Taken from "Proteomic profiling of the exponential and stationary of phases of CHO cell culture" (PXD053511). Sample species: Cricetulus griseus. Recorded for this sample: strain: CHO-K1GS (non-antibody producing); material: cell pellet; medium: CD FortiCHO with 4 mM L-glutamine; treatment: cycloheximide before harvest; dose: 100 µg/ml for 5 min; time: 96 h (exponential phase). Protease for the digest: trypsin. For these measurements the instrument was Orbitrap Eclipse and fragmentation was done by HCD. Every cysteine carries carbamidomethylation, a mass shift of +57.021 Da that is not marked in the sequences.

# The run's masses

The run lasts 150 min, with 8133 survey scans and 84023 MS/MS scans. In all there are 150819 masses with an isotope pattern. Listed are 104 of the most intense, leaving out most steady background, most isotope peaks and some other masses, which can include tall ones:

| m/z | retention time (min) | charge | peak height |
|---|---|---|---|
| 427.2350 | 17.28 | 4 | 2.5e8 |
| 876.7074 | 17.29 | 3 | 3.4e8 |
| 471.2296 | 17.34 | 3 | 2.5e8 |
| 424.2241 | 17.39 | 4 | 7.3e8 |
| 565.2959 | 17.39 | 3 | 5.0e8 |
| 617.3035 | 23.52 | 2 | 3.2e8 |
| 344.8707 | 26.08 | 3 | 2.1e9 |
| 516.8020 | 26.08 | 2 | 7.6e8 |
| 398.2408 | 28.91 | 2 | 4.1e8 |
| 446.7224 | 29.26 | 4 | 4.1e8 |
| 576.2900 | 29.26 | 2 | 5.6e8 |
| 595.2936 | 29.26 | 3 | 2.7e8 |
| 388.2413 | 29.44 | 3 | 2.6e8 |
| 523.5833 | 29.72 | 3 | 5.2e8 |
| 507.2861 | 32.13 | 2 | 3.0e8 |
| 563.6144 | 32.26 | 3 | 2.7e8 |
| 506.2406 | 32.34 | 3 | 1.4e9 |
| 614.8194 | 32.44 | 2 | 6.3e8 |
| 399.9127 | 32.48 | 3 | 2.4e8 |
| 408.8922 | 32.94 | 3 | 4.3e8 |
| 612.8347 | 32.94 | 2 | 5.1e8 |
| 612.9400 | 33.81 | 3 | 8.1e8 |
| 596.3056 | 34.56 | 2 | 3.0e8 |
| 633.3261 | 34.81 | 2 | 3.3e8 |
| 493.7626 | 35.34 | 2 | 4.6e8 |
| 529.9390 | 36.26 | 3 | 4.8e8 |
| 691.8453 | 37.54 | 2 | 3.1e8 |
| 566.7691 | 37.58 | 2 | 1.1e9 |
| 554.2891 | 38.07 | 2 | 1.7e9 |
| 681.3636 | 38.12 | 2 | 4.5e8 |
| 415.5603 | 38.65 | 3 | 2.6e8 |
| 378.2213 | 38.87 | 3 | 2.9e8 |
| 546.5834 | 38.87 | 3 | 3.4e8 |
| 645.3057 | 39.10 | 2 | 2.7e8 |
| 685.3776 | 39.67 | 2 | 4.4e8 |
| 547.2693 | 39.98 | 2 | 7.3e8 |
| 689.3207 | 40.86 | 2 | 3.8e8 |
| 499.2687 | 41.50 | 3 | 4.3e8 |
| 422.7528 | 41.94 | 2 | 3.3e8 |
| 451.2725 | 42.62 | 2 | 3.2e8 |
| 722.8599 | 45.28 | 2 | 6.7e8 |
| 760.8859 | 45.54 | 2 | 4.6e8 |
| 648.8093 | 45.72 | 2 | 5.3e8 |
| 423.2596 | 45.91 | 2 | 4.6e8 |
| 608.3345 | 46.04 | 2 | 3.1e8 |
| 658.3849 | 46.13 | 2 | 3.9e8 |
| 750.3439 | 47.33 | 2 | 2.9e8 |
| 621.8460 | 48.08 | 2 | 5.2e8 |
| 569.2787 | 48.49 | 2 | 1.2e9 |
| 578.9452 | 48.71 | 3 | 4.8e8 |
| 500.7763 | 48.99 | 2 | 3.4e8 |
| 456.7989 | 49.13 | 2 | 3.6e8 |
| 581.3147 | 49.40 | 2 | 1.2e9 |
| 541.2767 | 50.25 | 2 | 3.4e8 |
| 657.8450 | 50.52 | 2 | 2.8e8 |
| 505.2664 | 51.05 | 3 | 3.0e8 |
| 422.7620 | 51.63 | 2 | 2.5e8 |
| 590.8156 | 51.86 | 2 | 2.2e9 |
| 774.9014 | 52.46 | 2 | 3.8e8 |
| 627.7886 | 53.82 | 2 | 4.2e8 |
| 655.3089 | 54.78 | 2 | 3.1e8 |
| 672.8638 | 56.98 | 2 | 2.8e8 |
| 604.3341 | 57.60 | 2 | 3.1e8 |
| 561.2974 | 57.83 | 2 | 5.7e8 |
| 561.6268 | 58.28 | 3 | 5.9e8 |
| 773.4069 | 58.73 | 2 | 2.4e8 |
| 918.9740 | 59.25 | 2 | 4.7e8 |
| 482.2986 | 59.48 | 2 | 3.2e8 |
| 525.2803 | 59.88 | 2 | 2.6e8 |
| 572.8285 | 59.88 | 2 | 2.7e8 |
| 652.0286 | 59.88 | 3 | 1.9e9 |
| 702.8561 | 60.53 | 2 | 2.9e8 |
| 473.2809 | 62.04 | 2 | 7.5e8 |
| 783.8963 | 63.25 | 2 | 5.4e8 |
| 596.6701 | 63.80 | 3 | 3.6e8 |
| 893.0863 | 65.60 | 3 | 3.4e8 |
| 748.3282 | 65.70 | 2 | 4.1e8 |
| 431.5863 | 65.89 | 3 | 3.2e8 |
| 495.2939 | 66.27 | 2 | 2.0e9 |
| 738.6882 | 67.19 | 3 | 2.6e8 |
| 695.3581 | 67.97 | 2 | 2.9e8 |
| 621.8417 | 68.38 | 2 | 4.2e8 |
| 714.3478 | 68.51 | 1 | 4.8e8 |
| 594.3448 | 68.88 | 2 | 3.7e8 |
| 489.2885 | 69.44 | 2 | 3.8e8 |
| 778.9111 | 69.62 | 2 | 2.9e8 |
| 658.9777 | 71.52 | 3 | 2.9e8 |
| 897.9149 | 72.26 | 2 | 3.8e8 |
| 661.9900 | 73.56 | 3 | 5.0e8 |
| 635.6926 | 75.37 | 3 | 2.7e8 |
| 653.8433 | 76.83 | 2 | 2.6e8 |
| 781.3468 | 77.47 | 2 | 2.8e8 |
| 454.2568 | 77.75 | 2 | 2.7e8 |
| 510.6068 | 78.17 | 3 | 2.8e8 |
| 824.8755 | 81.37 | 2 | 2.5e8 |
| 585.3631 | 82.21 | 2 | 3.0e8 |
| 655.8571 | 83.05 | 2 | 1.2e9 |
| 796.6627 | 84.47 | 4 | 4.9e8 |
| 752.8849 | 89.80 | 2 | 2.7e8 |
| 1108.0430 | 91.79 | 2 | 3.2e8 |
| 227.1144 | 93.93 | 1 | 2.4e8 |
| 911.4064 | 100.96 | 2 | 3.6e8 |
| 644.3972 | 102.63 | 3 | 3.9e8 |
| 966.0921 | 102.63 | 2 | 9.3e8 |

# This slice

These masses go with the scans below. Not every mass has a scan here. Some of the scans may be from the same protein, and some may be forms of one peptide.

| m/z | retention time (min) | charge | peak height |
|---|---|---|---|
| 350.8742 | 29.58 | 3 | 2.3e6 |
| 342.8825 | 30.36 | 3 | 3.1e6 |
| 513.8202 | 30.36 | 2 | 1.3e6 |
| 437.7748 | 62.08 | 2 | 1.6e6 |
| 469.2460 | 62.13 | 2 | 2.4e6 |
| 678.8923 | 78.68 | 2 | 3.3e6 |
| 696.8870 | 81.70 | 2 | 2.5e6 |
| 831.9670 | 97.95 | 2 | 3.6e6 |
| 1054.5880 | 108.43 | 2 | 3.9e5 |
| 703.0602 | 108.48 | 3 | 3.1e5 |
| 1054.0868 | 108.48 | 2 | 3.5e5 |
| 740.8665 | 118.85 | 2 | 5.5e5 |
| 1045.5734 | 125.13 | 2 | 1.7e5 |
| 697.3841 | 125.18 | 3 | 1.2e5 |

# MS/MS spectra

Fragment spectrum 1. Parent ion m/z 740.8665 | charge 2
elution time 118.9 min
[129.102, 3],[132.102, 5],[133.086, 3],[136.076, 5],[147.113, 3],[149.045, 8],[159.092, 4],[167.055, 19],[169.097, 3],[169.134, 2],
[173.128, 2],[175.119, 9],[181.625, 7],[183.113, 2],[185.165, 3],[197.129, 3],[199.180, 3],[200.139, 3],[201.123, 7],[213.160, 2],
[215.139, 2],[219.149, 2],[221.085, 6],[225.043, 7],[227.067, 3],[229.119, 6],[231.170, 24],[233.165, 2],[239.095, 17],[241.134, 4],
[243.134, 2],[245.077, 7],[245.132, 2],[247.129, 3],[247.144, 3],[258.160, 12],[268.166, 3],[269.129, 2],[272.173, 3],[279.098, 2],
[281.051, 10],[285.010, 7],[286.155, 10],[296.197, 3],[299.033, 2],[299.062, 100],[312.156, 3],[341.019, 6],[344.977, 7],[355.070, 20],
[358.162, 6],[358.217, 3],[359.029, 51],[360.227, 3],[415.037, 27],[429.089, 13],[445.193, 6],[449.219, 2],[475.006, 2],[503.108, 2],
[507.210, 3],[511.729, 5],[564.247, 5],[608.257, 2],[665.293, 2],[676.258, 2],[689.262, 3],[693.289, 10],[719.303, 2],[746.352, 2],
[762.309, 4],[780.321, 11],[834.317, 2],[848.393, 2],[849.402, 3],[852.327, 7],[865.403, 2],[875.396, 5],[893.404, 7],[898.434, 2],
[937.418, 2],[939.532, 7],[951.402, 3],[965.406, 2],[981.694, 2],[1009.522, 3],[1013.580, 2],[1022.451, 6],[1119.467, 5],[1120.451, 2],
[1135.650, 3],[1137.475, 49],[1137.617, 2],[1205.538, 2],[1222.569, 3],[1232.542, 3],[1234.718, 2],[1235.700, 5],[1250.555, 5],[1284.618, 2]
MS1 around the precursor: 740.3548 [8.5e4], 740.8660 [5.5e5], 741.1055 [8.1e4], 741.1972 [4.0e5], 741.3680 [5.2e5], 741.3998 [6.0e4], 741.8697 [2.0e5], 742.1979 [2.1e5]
Top candidate: WVYDESLEDIVL
Estimated confidence: firm
From: rRNA adenine N(6)-methyltransferase (Tfb2m, A0A8C2LEF8)
Explained peaks: 1137.475 = b9, 231.170 = y2, 258.160 = a2, 780.321 = b6, 286.155 = b2, 693.289 = b5, 893.404 = b7, 358.162 = int LED, 445.193 = int DESL, 1022.451 = b8, 1250.555 = b10, 136.076 = imm. Y, 564.247 = b4, 1119.467 = b9-H2O, 132.102 = y1, 875.396 = b7-H2O, 159.092 = imm. W, 762.309 = b6-H2O, 1232.542 = b10-H2O, 507.210 = int VYDE, 1222.569 = a10, 449.219 = b3, 665.293 = a5, 213.160 = y2-H2O

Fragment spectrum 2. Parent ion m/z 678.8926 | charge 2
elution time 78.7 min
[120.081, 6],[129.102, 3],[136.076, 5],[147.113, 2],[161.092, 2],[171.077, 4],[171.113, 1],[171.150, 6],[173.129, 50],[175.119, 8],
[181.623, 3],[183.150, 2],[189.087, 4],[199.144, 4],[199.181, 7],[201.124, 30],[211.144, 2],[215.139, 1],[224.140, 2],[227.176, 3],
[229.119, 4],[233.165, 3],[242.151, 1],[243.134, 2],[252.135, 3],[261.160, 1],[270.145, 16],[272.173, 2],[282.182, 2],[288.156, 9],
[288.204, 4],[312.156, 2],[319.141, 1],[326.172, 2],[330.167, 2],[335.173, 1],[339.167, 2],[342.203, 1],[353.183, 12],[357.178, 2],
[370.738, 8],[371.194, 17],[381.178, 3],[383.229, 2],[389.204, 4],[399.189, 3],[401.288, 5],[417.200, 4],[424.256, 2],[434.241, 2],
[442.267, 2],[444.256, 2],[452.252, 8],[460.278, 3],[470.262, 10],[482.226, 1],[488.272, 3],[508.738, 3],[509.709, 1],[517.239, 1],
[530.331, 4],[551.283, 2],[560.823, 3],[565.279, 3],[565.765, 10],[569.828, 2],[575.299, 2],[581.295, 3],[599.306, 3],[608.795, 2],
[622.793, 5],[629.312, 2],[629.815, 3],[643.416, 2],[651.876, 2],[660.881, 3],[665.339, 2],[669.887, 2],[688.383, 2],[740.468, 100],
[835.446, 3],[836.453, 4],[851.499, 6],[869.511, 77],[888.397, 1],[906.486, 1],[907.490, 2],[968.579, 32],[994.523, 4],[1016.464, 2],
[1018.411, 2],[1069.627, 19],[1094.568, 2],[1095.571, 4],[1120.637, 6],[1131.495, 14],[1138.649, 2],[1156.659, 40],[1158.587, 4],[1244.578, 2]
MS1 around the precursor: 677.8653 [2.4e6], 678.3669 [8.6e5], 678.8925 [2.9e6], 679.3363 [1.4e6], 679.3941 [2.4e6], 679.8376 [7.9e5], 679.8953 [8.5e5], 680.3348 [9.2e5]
Top candidate: SLSTVEPIEILR
Estimated confidence: firm
From: rRNA adenine N(6)-methyltransferase (Tfb2m, A0A8C2LEF8)
Explained peaks: 740.468 = y6, 869.511 = y7, 173.129 = a2, 1156.659 = y10, 968.579 = y8, 201.124 = b2, 1069.627 = y9, 371.194 = b4-H2O, 270.145 = b3-H2O, 470.262 = b5-H2O, 288.156 = b3, 175.119 = y1, 370.738 = y6++, 199.181 = int IL-CO, 851.499 = y7-H2O, 401.288 = y3, 229.119 = int VE, 189.087 = int ST, 288.204 = y2, 171.077 = int ST-H2O, 389.204 = b4, 417.200 = int STVE, 530.331 = y4, 227.176 = int IL, 599.306 = b6-H2O, 460.278 = a5, 488.272 = b5, 183.150 = int PI-CO, 211.144 = int PI, 161.092 = int ST-CO, 330.167 = int TVE, 669.887 = precursor-H2O++, 312.156 = int TVE-H2O, 643.416 = y5, 243.134 = int IE, 569.828 = y10-H2O++, 1138.649 = y10-H2O, 326.172 = int VEP, 215.139 = int IE-CO

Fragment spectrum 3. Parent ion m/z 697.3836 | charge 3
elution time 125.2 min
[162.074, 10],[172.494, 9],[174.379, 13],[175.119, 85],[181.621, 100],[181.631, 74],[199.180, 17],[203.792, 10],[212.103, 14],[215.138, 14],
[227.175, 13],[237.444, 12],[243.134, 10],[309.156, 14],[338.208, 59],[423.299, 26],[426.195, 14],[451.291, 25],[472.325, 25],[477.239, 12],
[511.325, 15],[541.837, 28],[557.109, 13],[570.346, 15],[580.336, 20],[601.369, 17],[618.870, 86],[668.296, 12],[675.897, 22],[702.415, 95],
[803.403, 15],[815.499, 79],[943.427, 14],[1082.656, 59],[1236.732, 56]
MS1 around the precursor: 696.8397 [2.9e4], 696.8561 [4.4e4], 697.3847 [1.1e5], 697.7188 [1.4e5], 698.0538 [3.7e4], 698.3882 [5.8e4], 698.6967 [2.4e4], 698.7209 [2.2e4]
Top candidate: (pyro)-QLLLECNPGPGILTEALLR
Estimated confidence: firm
From: rRNA adenine N(6)-methyltransferase (Tfb2m, A0A8C2LEF8)
Explained peaks: 702.415 = y6, 618.870 = y12++, 175.119 = y1, 815.499 = y7, 338.208 = b3, 1082.656 = y10, 1236.732 = y12, 541.837 = y10++, 423.299 = a4, 451.291 = b4, 472.325 = y4, 675.897 = y13++, 580.336 = b5, 601.369 = y5, 199.180 = int LL-CO, 570.346 = y11++, 309.156 = int PGPG, 215.138 = int LT, 212.103 = int NP, 227.175 = int LL, 243.134 = int LE

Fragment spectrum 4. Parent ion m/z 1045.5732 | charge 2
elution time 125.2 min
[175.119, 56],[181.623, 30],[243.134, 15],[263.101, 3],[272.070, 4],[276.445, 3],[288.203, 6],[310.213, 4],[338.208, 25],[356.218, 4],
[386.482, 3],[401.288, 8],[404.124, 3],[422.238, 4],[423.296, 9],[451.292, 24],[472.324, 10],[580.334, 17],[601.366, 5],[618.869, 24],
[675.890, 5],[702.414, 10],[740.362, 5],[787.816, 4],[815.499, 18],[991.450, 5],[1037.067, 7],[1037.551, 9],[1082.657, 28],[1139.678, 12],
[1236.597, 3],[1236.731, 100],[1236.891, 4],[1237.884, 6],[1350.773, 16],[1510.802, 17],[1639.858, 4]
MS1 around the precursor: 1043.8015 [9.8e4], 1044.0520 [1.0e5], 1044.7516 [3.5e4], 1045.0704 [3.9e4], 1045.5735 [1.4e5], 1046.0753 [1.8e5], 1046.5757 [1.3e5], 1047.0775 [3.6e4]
Same neutral mass as scan 3, at another charge and at about the same time. The peaks in common include that scan's y4, y5, y6, y7, y10, y12, y12++ and y13++.
Top candidate: (pyro)-QLLLECNPGPGILTEALLR
Estimated confidence: firm
From: rRNA adenine N(6)-methyltransferase (Tfb2m, A0A8C2LEF8)
Explained peaks: 1236.731 = y12, 175.119 = y1, 1082.657 = y10, 338.208 = b3, 451.292 = b4, 618.869 = y12++, 815.499 = y7, 580.334 = b5, 1510.802 = y14, 1350.773 = y13, 243.134 = int LE, 1139.678 = y11, 702.414 = y6, 472.324 = y4, 423.296 = a4, 401.288 = y3, 288.203 = y2, 740.362 = b6, 991.450 = b9-NH3, 601.366 = y5, 675.890 = y13++, 356.218 = int LLE, 1639.858 = y15, 422.238 = int PGPGI, 310.213 = a3, 404.124 = int ECN

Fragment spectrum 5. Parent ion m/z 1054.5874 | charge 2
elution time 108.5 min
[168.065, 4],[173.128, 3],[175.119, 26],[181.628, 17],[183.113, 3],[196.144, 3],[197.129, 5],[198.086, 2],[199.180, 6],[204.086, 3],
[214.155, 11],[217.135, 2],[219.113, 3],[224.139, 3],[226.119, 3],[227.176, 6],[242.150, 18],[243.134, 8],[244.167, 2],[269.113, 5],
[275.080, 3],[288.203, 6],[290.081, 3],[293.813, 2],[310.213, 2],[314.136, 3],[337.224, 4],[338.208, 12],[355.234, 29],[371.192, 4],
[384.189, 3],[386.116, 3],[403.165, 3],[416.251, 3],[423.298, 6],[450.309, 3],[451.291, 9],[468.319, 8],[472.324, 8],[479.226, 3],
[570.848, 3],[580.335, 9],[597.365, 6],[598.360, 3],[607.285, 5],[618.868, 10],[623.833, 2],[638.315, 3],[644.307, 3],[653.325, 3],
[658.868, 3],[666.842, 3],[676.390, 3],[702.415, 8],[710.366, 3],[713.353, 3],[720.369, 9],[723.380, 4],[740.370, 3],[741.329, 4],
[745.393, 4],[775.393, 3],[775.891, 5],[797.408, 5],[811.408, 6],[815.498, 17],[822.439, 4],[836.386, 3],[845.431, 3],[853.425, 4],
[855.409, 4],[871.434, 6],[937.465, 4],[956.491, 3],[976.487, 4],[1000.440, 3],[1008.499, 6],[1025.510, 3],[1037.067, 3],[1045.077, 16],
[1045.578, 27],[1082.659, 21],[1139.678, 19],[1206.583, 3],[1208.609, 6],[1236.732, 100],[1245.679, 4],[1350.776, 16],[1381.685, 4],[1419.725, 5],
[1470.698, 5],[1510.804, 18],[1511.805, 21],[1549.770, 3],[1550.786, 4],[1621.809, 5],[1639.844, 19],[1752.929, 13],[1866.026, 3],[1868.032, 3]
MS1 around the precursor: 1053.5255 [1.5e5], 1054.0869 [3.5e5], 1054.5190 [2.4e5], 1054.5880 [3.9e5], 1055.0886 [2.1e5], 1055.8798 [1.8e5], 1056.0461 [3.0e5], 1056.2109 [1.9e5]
Top candidate: QLLLECNPGPGILTEALLR with an M+1 precursor
Estimated confidence: firm
From: rRNA adenine N(6)-methyltransferase (Tfb2m, A0A8C2LEF8)
Explained peaks: 1236.732 = y12, 355.234 = b3, 1045.578 = precursor-NH3++, 175.119 = y1, 1511.805 = y14 M+1, 1082.659 = y10, 1639.844 = y15, 1139.678 = y11, 1510.804 = y14, 242.150 = b2, 815.498 = y7, 1045.077 = precursor-H2O++, 1350.776 = y13, 1752.929 = y16, 338.208 = b3-NH3, 214.155 = a2, 618.868 = y12++, 451.291 = b4-NH3, 580.335 = b5-NH3, 472.324 = y4, 702.415 = y6, 468.319 = b4, 243.134 = int LE, 288.203 = y2, 199.180 = int LL-CO, 227.176 = int LL, 871.434 = b7, 597.365 = b5, 853.425 = b7-H2O, 337.224 = b3-H2O, 740.370 = b6-NH3, 275.080 = int CN, 403.165 = int LEC, 224.139 = b2-H2O, 1866.026 = y17, 1025.510 = b9, 450.309 = b4-H2O, 290.081 = int EC

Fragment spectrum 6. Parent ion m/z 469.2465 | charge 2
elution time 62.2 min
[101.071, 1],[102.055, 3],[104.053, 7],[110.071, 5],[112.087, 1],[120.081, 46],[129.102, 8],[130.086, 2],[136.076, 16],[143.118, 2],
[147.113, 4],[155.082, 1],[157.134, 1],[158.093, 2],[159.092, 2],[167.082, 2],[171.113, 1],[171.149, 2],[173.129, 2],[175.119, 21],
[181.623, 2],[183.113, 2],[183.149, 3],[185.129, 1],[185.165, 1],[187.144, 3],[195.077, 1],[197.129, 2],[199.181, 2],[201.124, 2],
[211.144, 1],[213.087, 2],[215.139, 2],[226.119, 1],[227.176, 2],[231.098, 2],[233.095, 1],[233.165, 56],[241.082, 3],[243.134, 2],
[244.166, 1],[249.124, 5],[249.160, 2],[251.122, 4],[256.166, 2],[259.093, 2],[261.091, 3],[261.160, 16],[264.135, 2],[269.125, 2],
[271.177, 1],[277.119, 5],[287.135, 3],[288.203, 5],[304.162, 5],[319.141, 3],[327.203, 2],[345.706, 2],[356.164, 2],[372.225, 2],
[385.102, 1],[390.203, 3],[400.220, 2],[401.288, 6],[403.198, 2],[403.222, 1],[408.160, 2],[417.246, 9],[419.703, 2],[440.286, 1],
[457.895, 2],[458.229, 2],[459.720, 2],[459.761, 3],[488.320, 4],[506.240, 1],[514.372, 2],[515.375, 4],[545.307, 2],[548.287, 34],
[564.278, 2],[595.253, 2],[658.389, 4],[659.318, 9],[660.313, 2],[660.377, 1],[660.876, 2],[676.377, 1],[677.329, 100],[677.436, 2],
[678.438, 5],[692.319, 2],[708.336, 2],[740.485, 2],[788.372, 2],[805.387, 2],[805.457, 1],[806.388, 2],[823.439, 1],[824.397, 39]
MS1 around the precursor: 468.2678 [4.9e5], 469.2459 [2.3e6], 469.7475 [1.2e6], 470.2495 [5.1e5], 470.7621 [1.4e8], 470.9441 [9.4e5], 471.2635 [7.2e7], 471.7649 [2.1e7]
Top candidate: LFEMIER
Estimated confidence: firm
From: rRNA adenine N(6)-methyltransferase (Tfb2m, A0A8C2LEF8)
Explained peaks: 677.329 = y5, 233.165 = a2, 120.081 = imm. F, 824.397 = y6, 548.287 = y4, 175.119 = y1, 261.160 = b2, 417.246 = y3, 659.318 = y5-H2O, 104.053 = imm. M, 277.119 = int FE, 304.162 = y2, 249.124 = int FE-CO, 390.203 = b3, 287.135 = y2-NH3, 102.055 = imm. E, 261.091 = int EM, 806.388 = y6-H2O, 243.134 = int IE, 158.093 = y1-NH3, 400.220 = y3-NH3, 408.160 = int FEM, 215.139 = int IE-CO, 112.087 = imm. R-NH3, 233.095 = int EM-CO

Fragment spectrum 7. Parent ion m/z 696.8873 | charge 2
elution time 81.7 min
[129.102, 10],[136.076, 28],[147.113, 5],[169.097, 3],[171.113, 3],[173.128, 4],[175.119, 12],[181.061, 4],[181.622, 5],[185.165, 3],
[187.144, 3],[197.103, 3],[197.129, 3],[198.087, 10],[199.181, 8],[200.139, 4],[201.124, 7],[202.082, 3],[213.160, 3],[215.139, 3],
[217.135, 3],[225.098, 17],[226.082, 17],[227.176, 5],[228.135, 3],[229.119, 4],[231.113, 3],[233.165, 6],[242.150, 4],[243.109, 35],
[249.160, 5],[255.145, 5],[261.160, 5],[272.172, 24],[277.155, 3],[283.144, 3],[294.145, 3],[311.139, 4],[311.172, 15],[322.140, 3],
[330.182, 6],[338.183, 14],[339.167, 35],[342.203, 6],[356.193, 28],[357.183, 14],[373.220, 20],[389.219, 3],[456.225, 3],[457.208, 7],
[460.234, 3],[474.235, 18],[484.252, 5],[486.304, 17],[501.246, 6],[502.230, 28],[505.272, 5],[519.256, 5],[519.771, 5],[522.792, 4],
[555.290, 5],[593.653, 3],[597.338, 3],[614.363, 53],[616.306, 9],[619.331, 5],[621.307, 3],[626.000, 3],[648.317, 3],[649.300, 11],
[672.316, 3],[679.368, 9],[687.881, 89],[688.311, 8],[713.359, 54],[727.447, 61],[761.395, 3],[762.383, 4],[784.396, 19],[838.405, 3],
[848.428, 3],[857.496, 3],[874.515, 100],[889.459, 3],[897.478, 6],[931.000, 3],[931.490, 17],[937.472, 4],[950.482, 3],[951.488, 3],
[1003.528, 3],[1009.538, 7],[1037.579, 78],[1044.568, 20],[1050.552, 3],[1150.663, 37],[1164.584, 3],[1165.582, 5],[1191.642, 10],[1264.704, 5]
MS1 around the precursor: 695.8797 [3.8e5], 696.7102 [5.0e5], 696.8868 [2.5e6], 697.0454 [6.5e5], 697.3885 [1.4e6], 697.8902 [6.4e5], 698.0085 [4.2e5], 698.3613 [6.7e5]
Top candidate: QNLYFIQLTPR
Estimated confidence: firm
From: rRNA adenine N(6)-methyltransferase (Tfb2m, A0A8C2LEF8)
Explained peaks: 874.515 = y7, 687.881 = precursor-H2O++, 1037.579 = y8, 727.447 = y6, 614.363 = y5, 1150.663 = y9, 339.167 = b3-NH3, 243.109 = b2, 502.230 = b4-NH3, 356.193 = b3, 136.076 = imm. Y, 272.172 = y2, 373.220 = y3, 225.098 = b2-H2O, 226.082 = b2-NH3, 486.304 = y4, 338.183 = b3-H2O, 175.119 = y1, 649.300 = b5-NH3, 233.165 = int FI-CO, 501.246 = b4-H2O, 261.160 = int FI, 1264.704 = y10, 249.160 = int LY-CO, 255.145 = y2-NH3, 519.256 = b4, 311.139 = int YF, 762.383 = b6-NH3, 242.150 = int IQ, 200.139 = int NL-CO, 277.155 = int LY, 597.338 = y5-NH3, 889.459 = b7-H2O, 761.395 = b6-H2O, 187.144 = int LT-CO, 283.144 = int YF-CO, 215.139 = int LT, 197.129 = int LT-H2O, 228.135 = int NL, 648.317 = b5-H2O, 1003.528 = b8-NH3, 857.496 = y7-NH3, 389.219 = int FIQ

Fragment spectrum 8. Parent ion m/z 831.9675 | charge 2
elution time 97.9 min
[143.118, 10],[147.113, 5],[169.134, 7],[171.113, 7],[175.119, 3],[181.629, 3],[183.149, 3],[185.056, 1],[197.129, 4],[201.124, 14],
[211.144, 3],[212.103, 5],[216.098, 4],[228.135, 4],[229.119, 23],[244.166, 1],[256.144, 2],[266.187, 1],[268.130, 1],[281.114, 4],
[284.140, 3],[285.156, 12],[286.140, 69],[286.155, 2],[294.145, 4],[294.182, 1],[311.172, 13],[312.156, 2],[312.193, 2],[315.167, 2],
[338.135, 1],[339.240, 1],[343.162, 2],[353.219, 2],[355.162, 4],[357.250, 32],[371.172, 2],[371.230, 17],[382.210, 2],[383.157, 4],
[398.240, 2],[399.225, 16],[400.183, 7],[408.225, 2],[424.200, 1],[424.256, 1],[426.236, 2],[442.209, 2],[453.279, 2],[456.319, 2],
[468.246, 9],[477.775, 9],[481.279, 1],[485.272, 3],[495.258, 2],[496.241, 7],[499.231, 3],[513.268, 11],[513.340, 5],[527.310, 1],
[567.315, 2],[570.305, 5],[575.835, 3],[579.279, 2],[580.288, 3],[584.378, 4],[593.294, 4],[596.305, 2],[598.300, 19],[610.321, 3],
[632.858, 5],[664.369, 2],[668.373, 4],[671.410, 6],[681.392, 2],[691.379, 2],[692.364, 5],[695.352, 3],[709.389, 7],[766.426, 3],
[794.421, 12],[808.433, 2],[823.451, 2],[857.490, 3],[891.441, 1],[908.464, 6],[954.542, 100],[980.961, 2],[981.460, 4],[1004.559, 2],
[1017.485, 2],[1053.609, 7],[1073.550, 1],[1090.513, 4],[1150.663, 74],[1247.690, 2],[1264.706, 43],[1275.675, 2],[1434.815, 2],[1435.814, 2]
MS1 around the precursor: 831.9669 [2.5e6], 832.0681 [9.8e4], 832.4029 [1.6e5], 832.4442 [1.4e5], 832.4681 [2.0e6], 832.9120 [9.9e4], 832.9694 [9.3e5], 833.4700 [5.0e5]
Top candidate: DLGINPVPWSAGVPIK
Estimated confidence: firm
From: rRNA adenine N(6)-methyltransferase (Tfb2m, A0A8C2LEF8)
Explained peaks: 954.542 = y9, 1150.663 = y11, 286.140 = b3, 1264.706 = y12, 357.250 = y3, 229.119 = b2, 598.300 = int PWSAGV, 371.230 = a4, 399.225 = b4, 201.124 = a2, 311.172 = int NPV, 285.156 = int GIN, 513.268 = b5, 143.118 = int LG-CO, 477.775 = y9++, 496.241 = b5-NH3, 709.389 = b7, 1053.609 = y10, 171.113 = int LG, 169.134 = int PV-CO, 671.410 = y7, 212.103 = int NP, 692.364 = b7-NH3, 147.113 = y1, 513.340 = y5, 632.858 = y12++, 228.135 = int IN, 584.378 = y6, 593.294 = b6-NH3, 216.098 = int SAG, 197.129 = int PV, 610.321 = b6, 183.149 = int PI-CO, 284.140 = int PW, 575.835 = y11++, 485.272 = a5, 499.231 = int PWSAG, 211.144 = int PI, 857.490 = y8, 495.258 = b5-H2O, 371.172 = int PWS, 315.167 = int SAGV, 256.144 = int PW-CO, 408.225 = int NPVP, 398.240 = int LGIN, 1247.690 = y12-NH3, 382.210 = int GINP, 1435.814 = y14 M+1, 1434.815 = y14, 456.319 = y4, 823.451 = precursor-NH3++, 691.379 = b7-H2O, 681.392 = a7, 442.209 = int PWSA, 294.182 = int PVP, 339.240 = y3-H2O, 527.310 = y10++, 268.130 = b3-H2O, 424.256 = int INPV

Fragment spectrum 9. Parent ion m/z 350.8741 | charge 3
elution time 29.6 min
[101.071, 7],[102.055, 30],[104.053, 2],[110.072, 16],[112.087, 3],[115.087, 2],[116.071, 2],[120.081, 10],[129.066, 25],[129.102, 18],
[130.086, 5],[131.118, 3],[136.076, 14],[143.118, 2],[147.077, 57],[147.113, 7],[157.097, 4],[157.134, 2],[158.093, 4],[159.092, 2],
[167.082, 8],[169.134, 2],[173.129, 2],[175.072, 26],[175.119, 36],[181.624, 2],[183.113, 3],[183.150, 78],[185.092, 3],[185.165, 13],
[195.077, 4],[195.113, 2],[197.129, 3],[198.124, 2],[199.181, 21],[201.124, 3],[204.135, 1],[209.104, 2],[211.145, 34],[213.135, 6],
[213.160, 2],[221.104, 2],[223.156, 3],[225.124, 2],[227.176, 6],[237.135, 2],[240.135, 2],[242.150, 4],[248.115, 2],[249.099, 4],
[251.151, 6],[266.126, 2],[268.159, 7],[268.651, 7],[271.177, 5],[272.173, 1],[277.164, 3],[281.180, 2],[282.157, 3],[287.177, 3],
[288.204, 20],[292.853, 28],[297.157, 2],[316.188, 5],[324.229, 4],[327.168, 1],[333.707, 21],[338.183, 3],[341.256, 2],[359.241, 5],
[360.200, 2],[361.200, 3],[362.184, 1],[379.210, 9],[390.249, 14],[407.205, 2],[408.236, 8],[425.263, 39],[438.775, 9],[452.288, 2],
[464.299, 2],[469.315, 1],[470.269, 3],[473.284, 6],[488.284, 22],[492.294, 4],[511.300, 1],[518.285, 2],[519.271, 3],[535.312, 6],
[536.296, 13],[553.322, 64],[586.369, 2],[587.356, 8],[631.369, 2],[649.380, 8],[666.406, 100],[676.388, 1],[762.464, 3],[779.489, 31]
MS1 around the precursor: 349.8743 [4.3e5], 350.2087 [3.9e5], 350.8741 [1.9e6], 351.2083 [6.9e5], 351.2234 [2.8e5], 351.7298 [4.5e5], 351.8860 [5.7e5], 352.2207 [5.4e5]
Top candidate: SSPIIQHLR
Estimated confidence: firm
From: rRNA adenine N(6)-methyltransferase (Tfb2m, A0A8C2LEF8)
Explained peaks: 666.406 = y5, 183.150 = int PI-CO, 553.322 = y4, 147.077 = a2, 425.263 = y3, 175.119 = y1, 211.145 = int PI, 779.489 = y6, 292.853 = y7+++, 175.072 = b2, 333.707 = y5++, 199.181 = int II-CO, 288.204 = y2, 110.072 = imm. H, 390.249 = y6++, 536.296 = y4-NH3, 438.775 = y7++, 379.210 = int IQH, 408.236 = y3-NH3, 649.380 = y5-NH3, 167.082 = int SP-H2O, 268.651 = y4-NH3++, 101.071 = imm. Q, 213.135 = y3++, 227.176 = int II, 251.151 = int HL, 473.284 = y8-H2O++, 535.312 = y4-H2O, 271.177 = y2-NH3, 324.229 = int PII, 242.150 = int IQ, 158.093 = y1-NH3, 157.097 = int SP-CO, 492.294 = int IIQH, 277.164 = y4++, 223.156 = int HL-CO, 762.464 = y6-NH3, 112.087 = imm. R-NH3, 185.092 = int SP, 266.126 = int QH, 452.288 = int PIIQ

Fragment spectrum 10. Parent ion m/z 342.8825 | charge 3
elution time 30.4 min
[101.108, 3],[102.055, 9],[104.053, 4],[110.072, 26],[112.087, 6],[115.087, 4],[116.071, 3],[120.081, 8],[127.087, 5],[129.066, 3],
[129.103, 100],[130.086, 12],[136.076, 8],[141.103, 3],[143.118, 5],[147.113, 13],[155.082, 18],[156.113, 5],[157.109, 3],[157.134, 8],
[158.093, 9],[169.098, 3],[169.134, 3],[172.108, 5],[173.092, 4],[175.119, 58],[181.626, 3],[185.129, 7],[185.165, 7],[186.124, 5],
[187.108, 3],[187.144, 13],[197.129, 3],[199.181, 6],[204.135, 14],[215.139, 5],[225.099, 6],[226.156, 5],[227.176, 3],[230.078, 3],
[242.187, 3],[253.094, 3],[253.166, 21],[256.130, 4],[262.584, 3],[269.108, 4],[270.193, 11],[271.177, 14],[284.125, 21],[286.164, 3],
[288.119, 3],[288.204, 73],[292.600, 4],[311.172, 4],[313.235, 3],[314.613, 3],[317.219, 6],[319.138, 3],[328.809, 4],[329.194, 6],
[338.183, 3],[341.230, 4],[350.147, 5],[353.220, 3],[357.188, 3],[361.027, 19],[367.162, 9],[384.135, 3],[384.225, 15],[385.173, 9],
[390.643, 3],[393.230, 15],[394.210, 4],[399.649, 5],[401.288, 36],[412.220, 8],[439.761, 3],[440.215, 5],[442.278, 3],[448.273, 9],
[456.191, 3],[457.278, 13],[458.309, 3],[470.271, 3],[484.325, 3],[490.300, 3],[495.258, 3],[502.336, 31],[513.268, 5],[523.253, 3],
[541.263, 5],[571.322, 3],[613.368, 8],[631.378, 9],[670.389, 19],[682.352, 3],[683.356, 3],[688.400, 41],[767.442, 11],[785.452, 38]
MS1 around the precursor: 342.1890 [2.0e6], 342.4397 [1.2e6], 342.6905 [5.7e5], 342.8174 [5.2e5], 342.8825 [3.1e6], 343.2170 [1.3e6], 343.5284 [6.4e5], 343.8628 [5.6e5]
Top candidate: IKPGETILR
Estimated confidence: firm
From: rRNA adenine N(6)-methyltransferase (Tfb2m, A0A8C2LEF8)
Explained peaks: 288.204 = y2, 175.119 = y1, 688.400 = y6, 785.452 = y7, 401.288 = y3, 502.336 = y4, 284.125 = int PGE, 670.389 = y6-H2O, 155.082 = int PG, 393.230 = y7++, 384.225 = y7-H2O++, 271.177 = y2-NH3, 457.278 = y8++, 187.144 = int TI-CO, 767.442 = y7-H2O, 385.173 = int PGET, 102.055 = imm. E, 631.378 = y5, 158.093 = y1-NH3, 448.273 = y8-H2O++, 412.220 = int KPGE, 613.368 = y5-H2O, 112.087 = imm. R-NH3, 199.181 = int IL-CO, 127.087 = int PG-CO, 215.139 = int TI, 226.156 = int KP, 101.108 = imm. K, 197.129 = int TI-H2O, 484.325 = y4-H2O, 288.119 = int GET, 227.176 = int IL, 242.187 = b2, 157.109 = y1-H2O
Another precursor seems to contribute: LRAEPDHMVLGK [z=4] - 147.113 = y1, 204.135 = y2, 270.193 = b2, 317.219 = y3, 341.230 = b3, 470.271 = b4, 682.352 = b6

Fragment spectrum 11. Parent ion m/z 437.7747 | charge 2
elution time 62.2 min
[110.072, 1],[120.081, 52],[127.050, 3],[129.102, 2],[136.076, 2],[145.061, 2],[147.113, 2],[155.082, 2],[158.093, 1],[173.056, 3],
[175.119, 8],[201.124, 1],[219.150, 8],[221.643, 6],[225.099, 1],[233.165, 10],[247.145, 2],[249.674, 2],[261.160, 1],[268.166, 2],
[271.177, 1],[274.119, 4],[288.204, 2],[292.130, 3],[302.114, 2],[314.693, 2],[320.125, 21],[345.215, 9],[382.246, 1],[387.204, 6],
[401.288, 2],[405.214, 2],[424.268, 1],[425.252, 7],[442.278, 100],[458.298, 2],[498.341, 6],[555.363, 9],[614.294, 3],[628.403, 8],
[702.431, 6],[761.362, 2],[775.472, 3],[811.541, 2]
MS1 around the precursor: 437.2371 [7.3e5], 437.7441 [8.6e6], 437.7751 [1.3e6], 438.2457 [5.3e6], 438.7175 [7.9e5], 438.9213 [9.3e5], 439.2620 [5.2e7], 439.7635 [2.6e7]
Top candidate: VFGILPTK
Estimated confidence: firm
From: rRNA adenine N(6)-methyltransferase (Tfb2m, A0A8C2LEF8)
Explained peaks: 120.081 = imm. F, 345.215 = y3, 219.150 = a2, 628.403 = y6, 775.472 = y7, 129.102 = y1-H2O, 458.298 = y4, 147.113 = y1, 247.145 = b2
Another precursor seems to contribute: GDFIPGLR [z=2] - 173.056 = b2, 175.119 = y1, 288.204 = y2, 320.125 = b3, 442.278 = y4, 555.363 = y5, 702.431 = y6

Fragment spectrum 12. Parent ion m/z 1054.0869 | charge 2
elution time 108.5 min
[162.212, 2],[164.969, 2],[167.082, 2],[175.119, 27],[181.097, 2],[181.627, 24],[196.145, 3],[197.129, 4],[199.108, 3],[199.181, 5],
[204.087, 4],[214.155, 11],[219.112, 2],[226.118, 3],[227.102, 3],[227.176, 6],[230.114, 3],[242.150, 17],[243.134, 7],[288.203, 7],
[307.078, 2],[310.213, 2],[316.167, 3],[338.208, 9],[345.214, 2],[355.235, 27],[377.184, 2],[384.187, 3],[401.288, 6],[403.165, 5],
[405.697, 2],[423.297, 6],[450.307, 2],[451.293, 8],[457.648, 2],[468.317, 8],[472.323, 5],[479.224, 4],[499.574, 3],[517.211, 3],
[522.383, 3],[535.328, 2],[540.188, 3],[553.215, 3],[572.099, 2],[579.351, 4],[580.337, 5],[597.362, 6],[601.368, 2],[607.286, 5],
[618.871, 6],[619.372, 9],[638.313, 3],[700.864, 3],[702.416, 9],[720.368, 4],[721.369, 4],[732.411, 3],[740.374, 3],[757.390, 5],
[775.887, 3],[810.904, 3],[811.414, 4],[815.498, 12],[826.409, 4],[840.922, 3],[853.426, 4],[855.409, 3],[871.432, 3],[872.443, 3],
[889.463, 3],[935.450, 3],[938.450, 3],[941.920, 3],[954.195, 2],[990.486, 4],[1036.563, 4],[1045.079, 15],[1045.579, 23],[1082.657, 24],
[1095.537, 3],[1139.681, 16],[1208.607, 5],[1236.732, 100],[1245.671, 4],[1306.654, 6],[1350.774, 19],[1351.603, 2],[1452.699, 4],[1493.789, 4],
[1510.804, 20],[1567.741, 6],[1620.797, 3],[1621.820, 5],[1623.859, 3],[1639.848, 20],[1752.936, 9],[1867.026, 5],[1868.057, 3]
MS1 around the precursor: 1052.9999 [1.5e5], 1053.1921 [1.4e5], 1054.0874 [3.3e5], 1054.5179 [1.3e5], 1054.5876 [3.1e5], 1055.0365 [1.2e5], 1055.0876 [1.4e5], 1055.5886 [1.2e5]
Against scan 4, the neutral mass is about 17.03 Da heavier. Recurring here: scan 4's y7, y10, y11, y12, y12++, y13, y14 and y15. Shifted by that mass: that scan's b3 to 355.235, b4 to 468.317, b5 to 597.362, b6 to 757.390.
Top candidate: QLLLECNPGPGILTEALLR
Estimated confidence: firm
From: rRNA adenine N(6)-methyltransferase (Tfb2m, A0A8C2LEF8)
Explained peaks: 1236.732 = y12, 355.235 = b3, 175.119 = y1, 1082.657 = y10, 1045.579 = precursor-NH3++, 1639.848 = y15, 1510.804 = y14, 1350.774 = y13, 242.150 = b2, 1139.681 = y11, 1045.079 = precursor-H2O++, 815.498 = y7, 214.155 = a2, 338.208 = b3-NH3, 702.416 = y6, 1752.936 = y16, 619.372 = y12++ M+1, 451.293 = b4-NH3, 468.317 = b4, 243.134 = int LE, 288.203 = y2, 227.176 = int LL, 597.362 = b5, 401.288 = y3, 618.871 = y12++, 757.390 = b6, 472.323 = y4, 403.165 = int LEC, 199.181 = int LL-CO, 580.337 = b5-NH3, 579.351 = b5-H2O, 853.426 = b7-H2O, 1493.789 = y14-NH3, 517.211 = int LECN, 871.432 = b7, 535.328 = int PGPGIL, 601.368 = y5, 450.307 = b4-H2O

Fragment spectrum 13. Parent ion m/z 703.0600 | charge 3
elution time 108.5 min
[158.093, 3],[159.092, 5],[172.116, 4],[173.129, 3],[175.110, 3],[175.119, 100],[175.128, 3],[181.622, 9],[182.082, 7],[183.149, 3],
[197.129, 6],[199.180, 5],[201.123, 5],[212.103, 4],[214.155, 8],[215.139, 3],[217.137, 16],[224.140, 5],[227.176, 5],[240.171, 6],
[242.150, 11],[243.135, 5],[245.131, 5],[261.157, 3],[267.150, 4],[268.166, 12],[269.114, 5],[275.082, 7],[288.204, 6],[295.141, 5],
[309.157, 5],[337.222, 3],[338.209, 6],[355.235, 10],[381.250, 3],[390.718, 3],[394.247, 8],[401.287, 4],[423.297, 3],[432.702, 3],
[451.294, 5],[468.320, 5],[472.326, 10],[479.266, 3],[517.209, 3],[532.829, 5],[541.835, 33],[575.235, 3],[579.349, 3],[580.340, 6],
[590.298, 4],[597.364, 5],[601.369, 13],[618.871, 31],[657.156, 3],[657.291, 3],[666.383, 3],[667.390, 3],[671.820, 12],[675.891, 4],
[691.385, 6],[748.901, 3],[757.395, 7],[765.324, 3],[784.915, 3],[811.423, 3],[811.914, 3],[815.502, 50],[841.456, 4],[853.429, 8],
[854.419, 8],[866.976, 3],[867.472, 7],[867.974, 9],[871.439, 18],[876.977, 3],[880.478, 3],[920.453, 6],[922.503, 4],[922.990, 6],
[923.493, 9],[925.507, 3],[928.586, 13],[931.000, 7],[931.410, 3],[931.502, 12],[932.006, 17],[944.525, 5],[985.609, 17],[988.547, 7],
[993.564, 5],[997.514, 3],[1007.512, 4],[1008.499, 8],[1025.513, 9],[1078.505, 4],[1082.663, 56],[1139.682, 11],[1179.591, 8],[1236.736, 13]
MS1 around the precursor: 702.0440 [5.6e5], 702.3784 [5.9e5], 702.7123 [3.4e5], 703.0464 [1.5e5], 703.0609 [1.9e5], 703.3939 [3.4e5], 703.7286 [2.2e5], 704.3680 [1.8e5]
The same neutral mass as scan 12, in a different charge state and at about the same time. Recurring here: that scan's y3, y4, y5, y7, y10, y11, y12 and y12++.
Top candidate: QLLLECNPGPGILTEALLR
Estimated confidence: firm
From: rRNA adenine N(6)-methyltransferase (Tfb2m, A0A8C2LEF8)
Explained peaks: 175.119 = y1, 1082.663 = y10, 815.502 = y7, 541.835 = y10++, 618.871 = y12++, 871.439 = b7, 985.609 = y9, 601.369 = y5, 1236.736 = y12, 928.586 = y8, 268.166 = int PGI, 1139.682 = y11, 242.150 = b2, 355.235 = b3, 472.326 = y4, 867.974 = y16-H2O++, 1025.513 = b9, 854.419 = b7-NH3, 1179.591 = b11, 853.429 = b7-H2O, 214.155 = a2, 275.082 = int CN, 757.395 = b6, 197.129 = int LT-H2O, 338.209 = b3-NH3, 580.340 = b5-NH3, 288.204 = y2, 597.364 = b5, 309.157 = int PGPG, 451.294 = b4-NH3, 468.320 = b4, 224.140 = b2-H2O, 227.176 = int LL, 199.180 = int LL-CO, 532.829 = y10-H2O++, 243.135 = int LE, 1007.512 = b9-H2O, 401.287 = y3, 675.891 = y13++, 212.103 = int NP, 158.093 = y1-NH3, 337.222 = b3-H2O, 579.349 = b5-H2O, 381.250 = int PGIL, 517.209 = int LECN, 811.423 = y15-H2O++, 997.514 = a9, 876.977 = y16++, 811.914 = y15-NH3++, 215.139 = int LT

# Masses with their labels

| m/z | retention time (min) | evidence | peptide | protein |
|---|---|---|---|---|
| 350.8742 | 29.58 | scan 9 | SSPIIQHLR | Tfb2m |
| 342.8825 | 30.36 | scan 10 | IKPGETILR | Tfb2m |
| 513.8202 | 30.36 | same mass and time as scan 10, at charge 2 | IKPGETILR | Tfb2m |
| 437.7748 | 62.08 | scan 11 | VFGILPTK | Tfb2m |
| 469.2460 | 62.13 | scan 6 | LFEMIER | Tfb2m |
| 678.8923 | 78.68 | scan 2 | SLSTVEPIEILR | Tfb2m |
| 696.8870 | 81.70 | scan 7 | QNLYFIQLTPR | Tfb2m |
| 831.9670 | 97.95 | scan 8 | DLGINPVPWSAGVPIK | Tfb2m |
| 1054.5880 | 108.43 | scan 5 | QLLLECNPGPGILTEALLR with an M+1 precursor | Tfb2m |
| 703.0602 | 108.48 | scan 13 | QLLLECNPGPGILTEALLR | Tfb2m |
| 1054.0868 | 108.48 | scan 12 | QLLLECNPGPGILTEALLR | Tfb2m |
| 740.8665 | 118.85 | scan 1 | WVYDESLEDIVL | Tfb2m |
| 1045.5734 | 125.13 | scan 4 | (pyro)-QLLLECNPGPGILTEALLR | Tfb2m |
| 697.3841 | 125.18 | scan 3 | (pyro)-QLLLECNPGPGILTEALLR | Tfb2m |

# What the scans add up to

- Scans 1, 2, 3, 4, 5, 6, 7, 8, 9, 10, 11, 12 and 13: 9 peptides of rRNA adenine N(6)-methyltransferase (Tfb2m, A0A8C2LEF8). These scans cover residues 97-115, 174-197, 293-303, 331-351, 355-363, 372-378 and 386-397 of its 397 residues.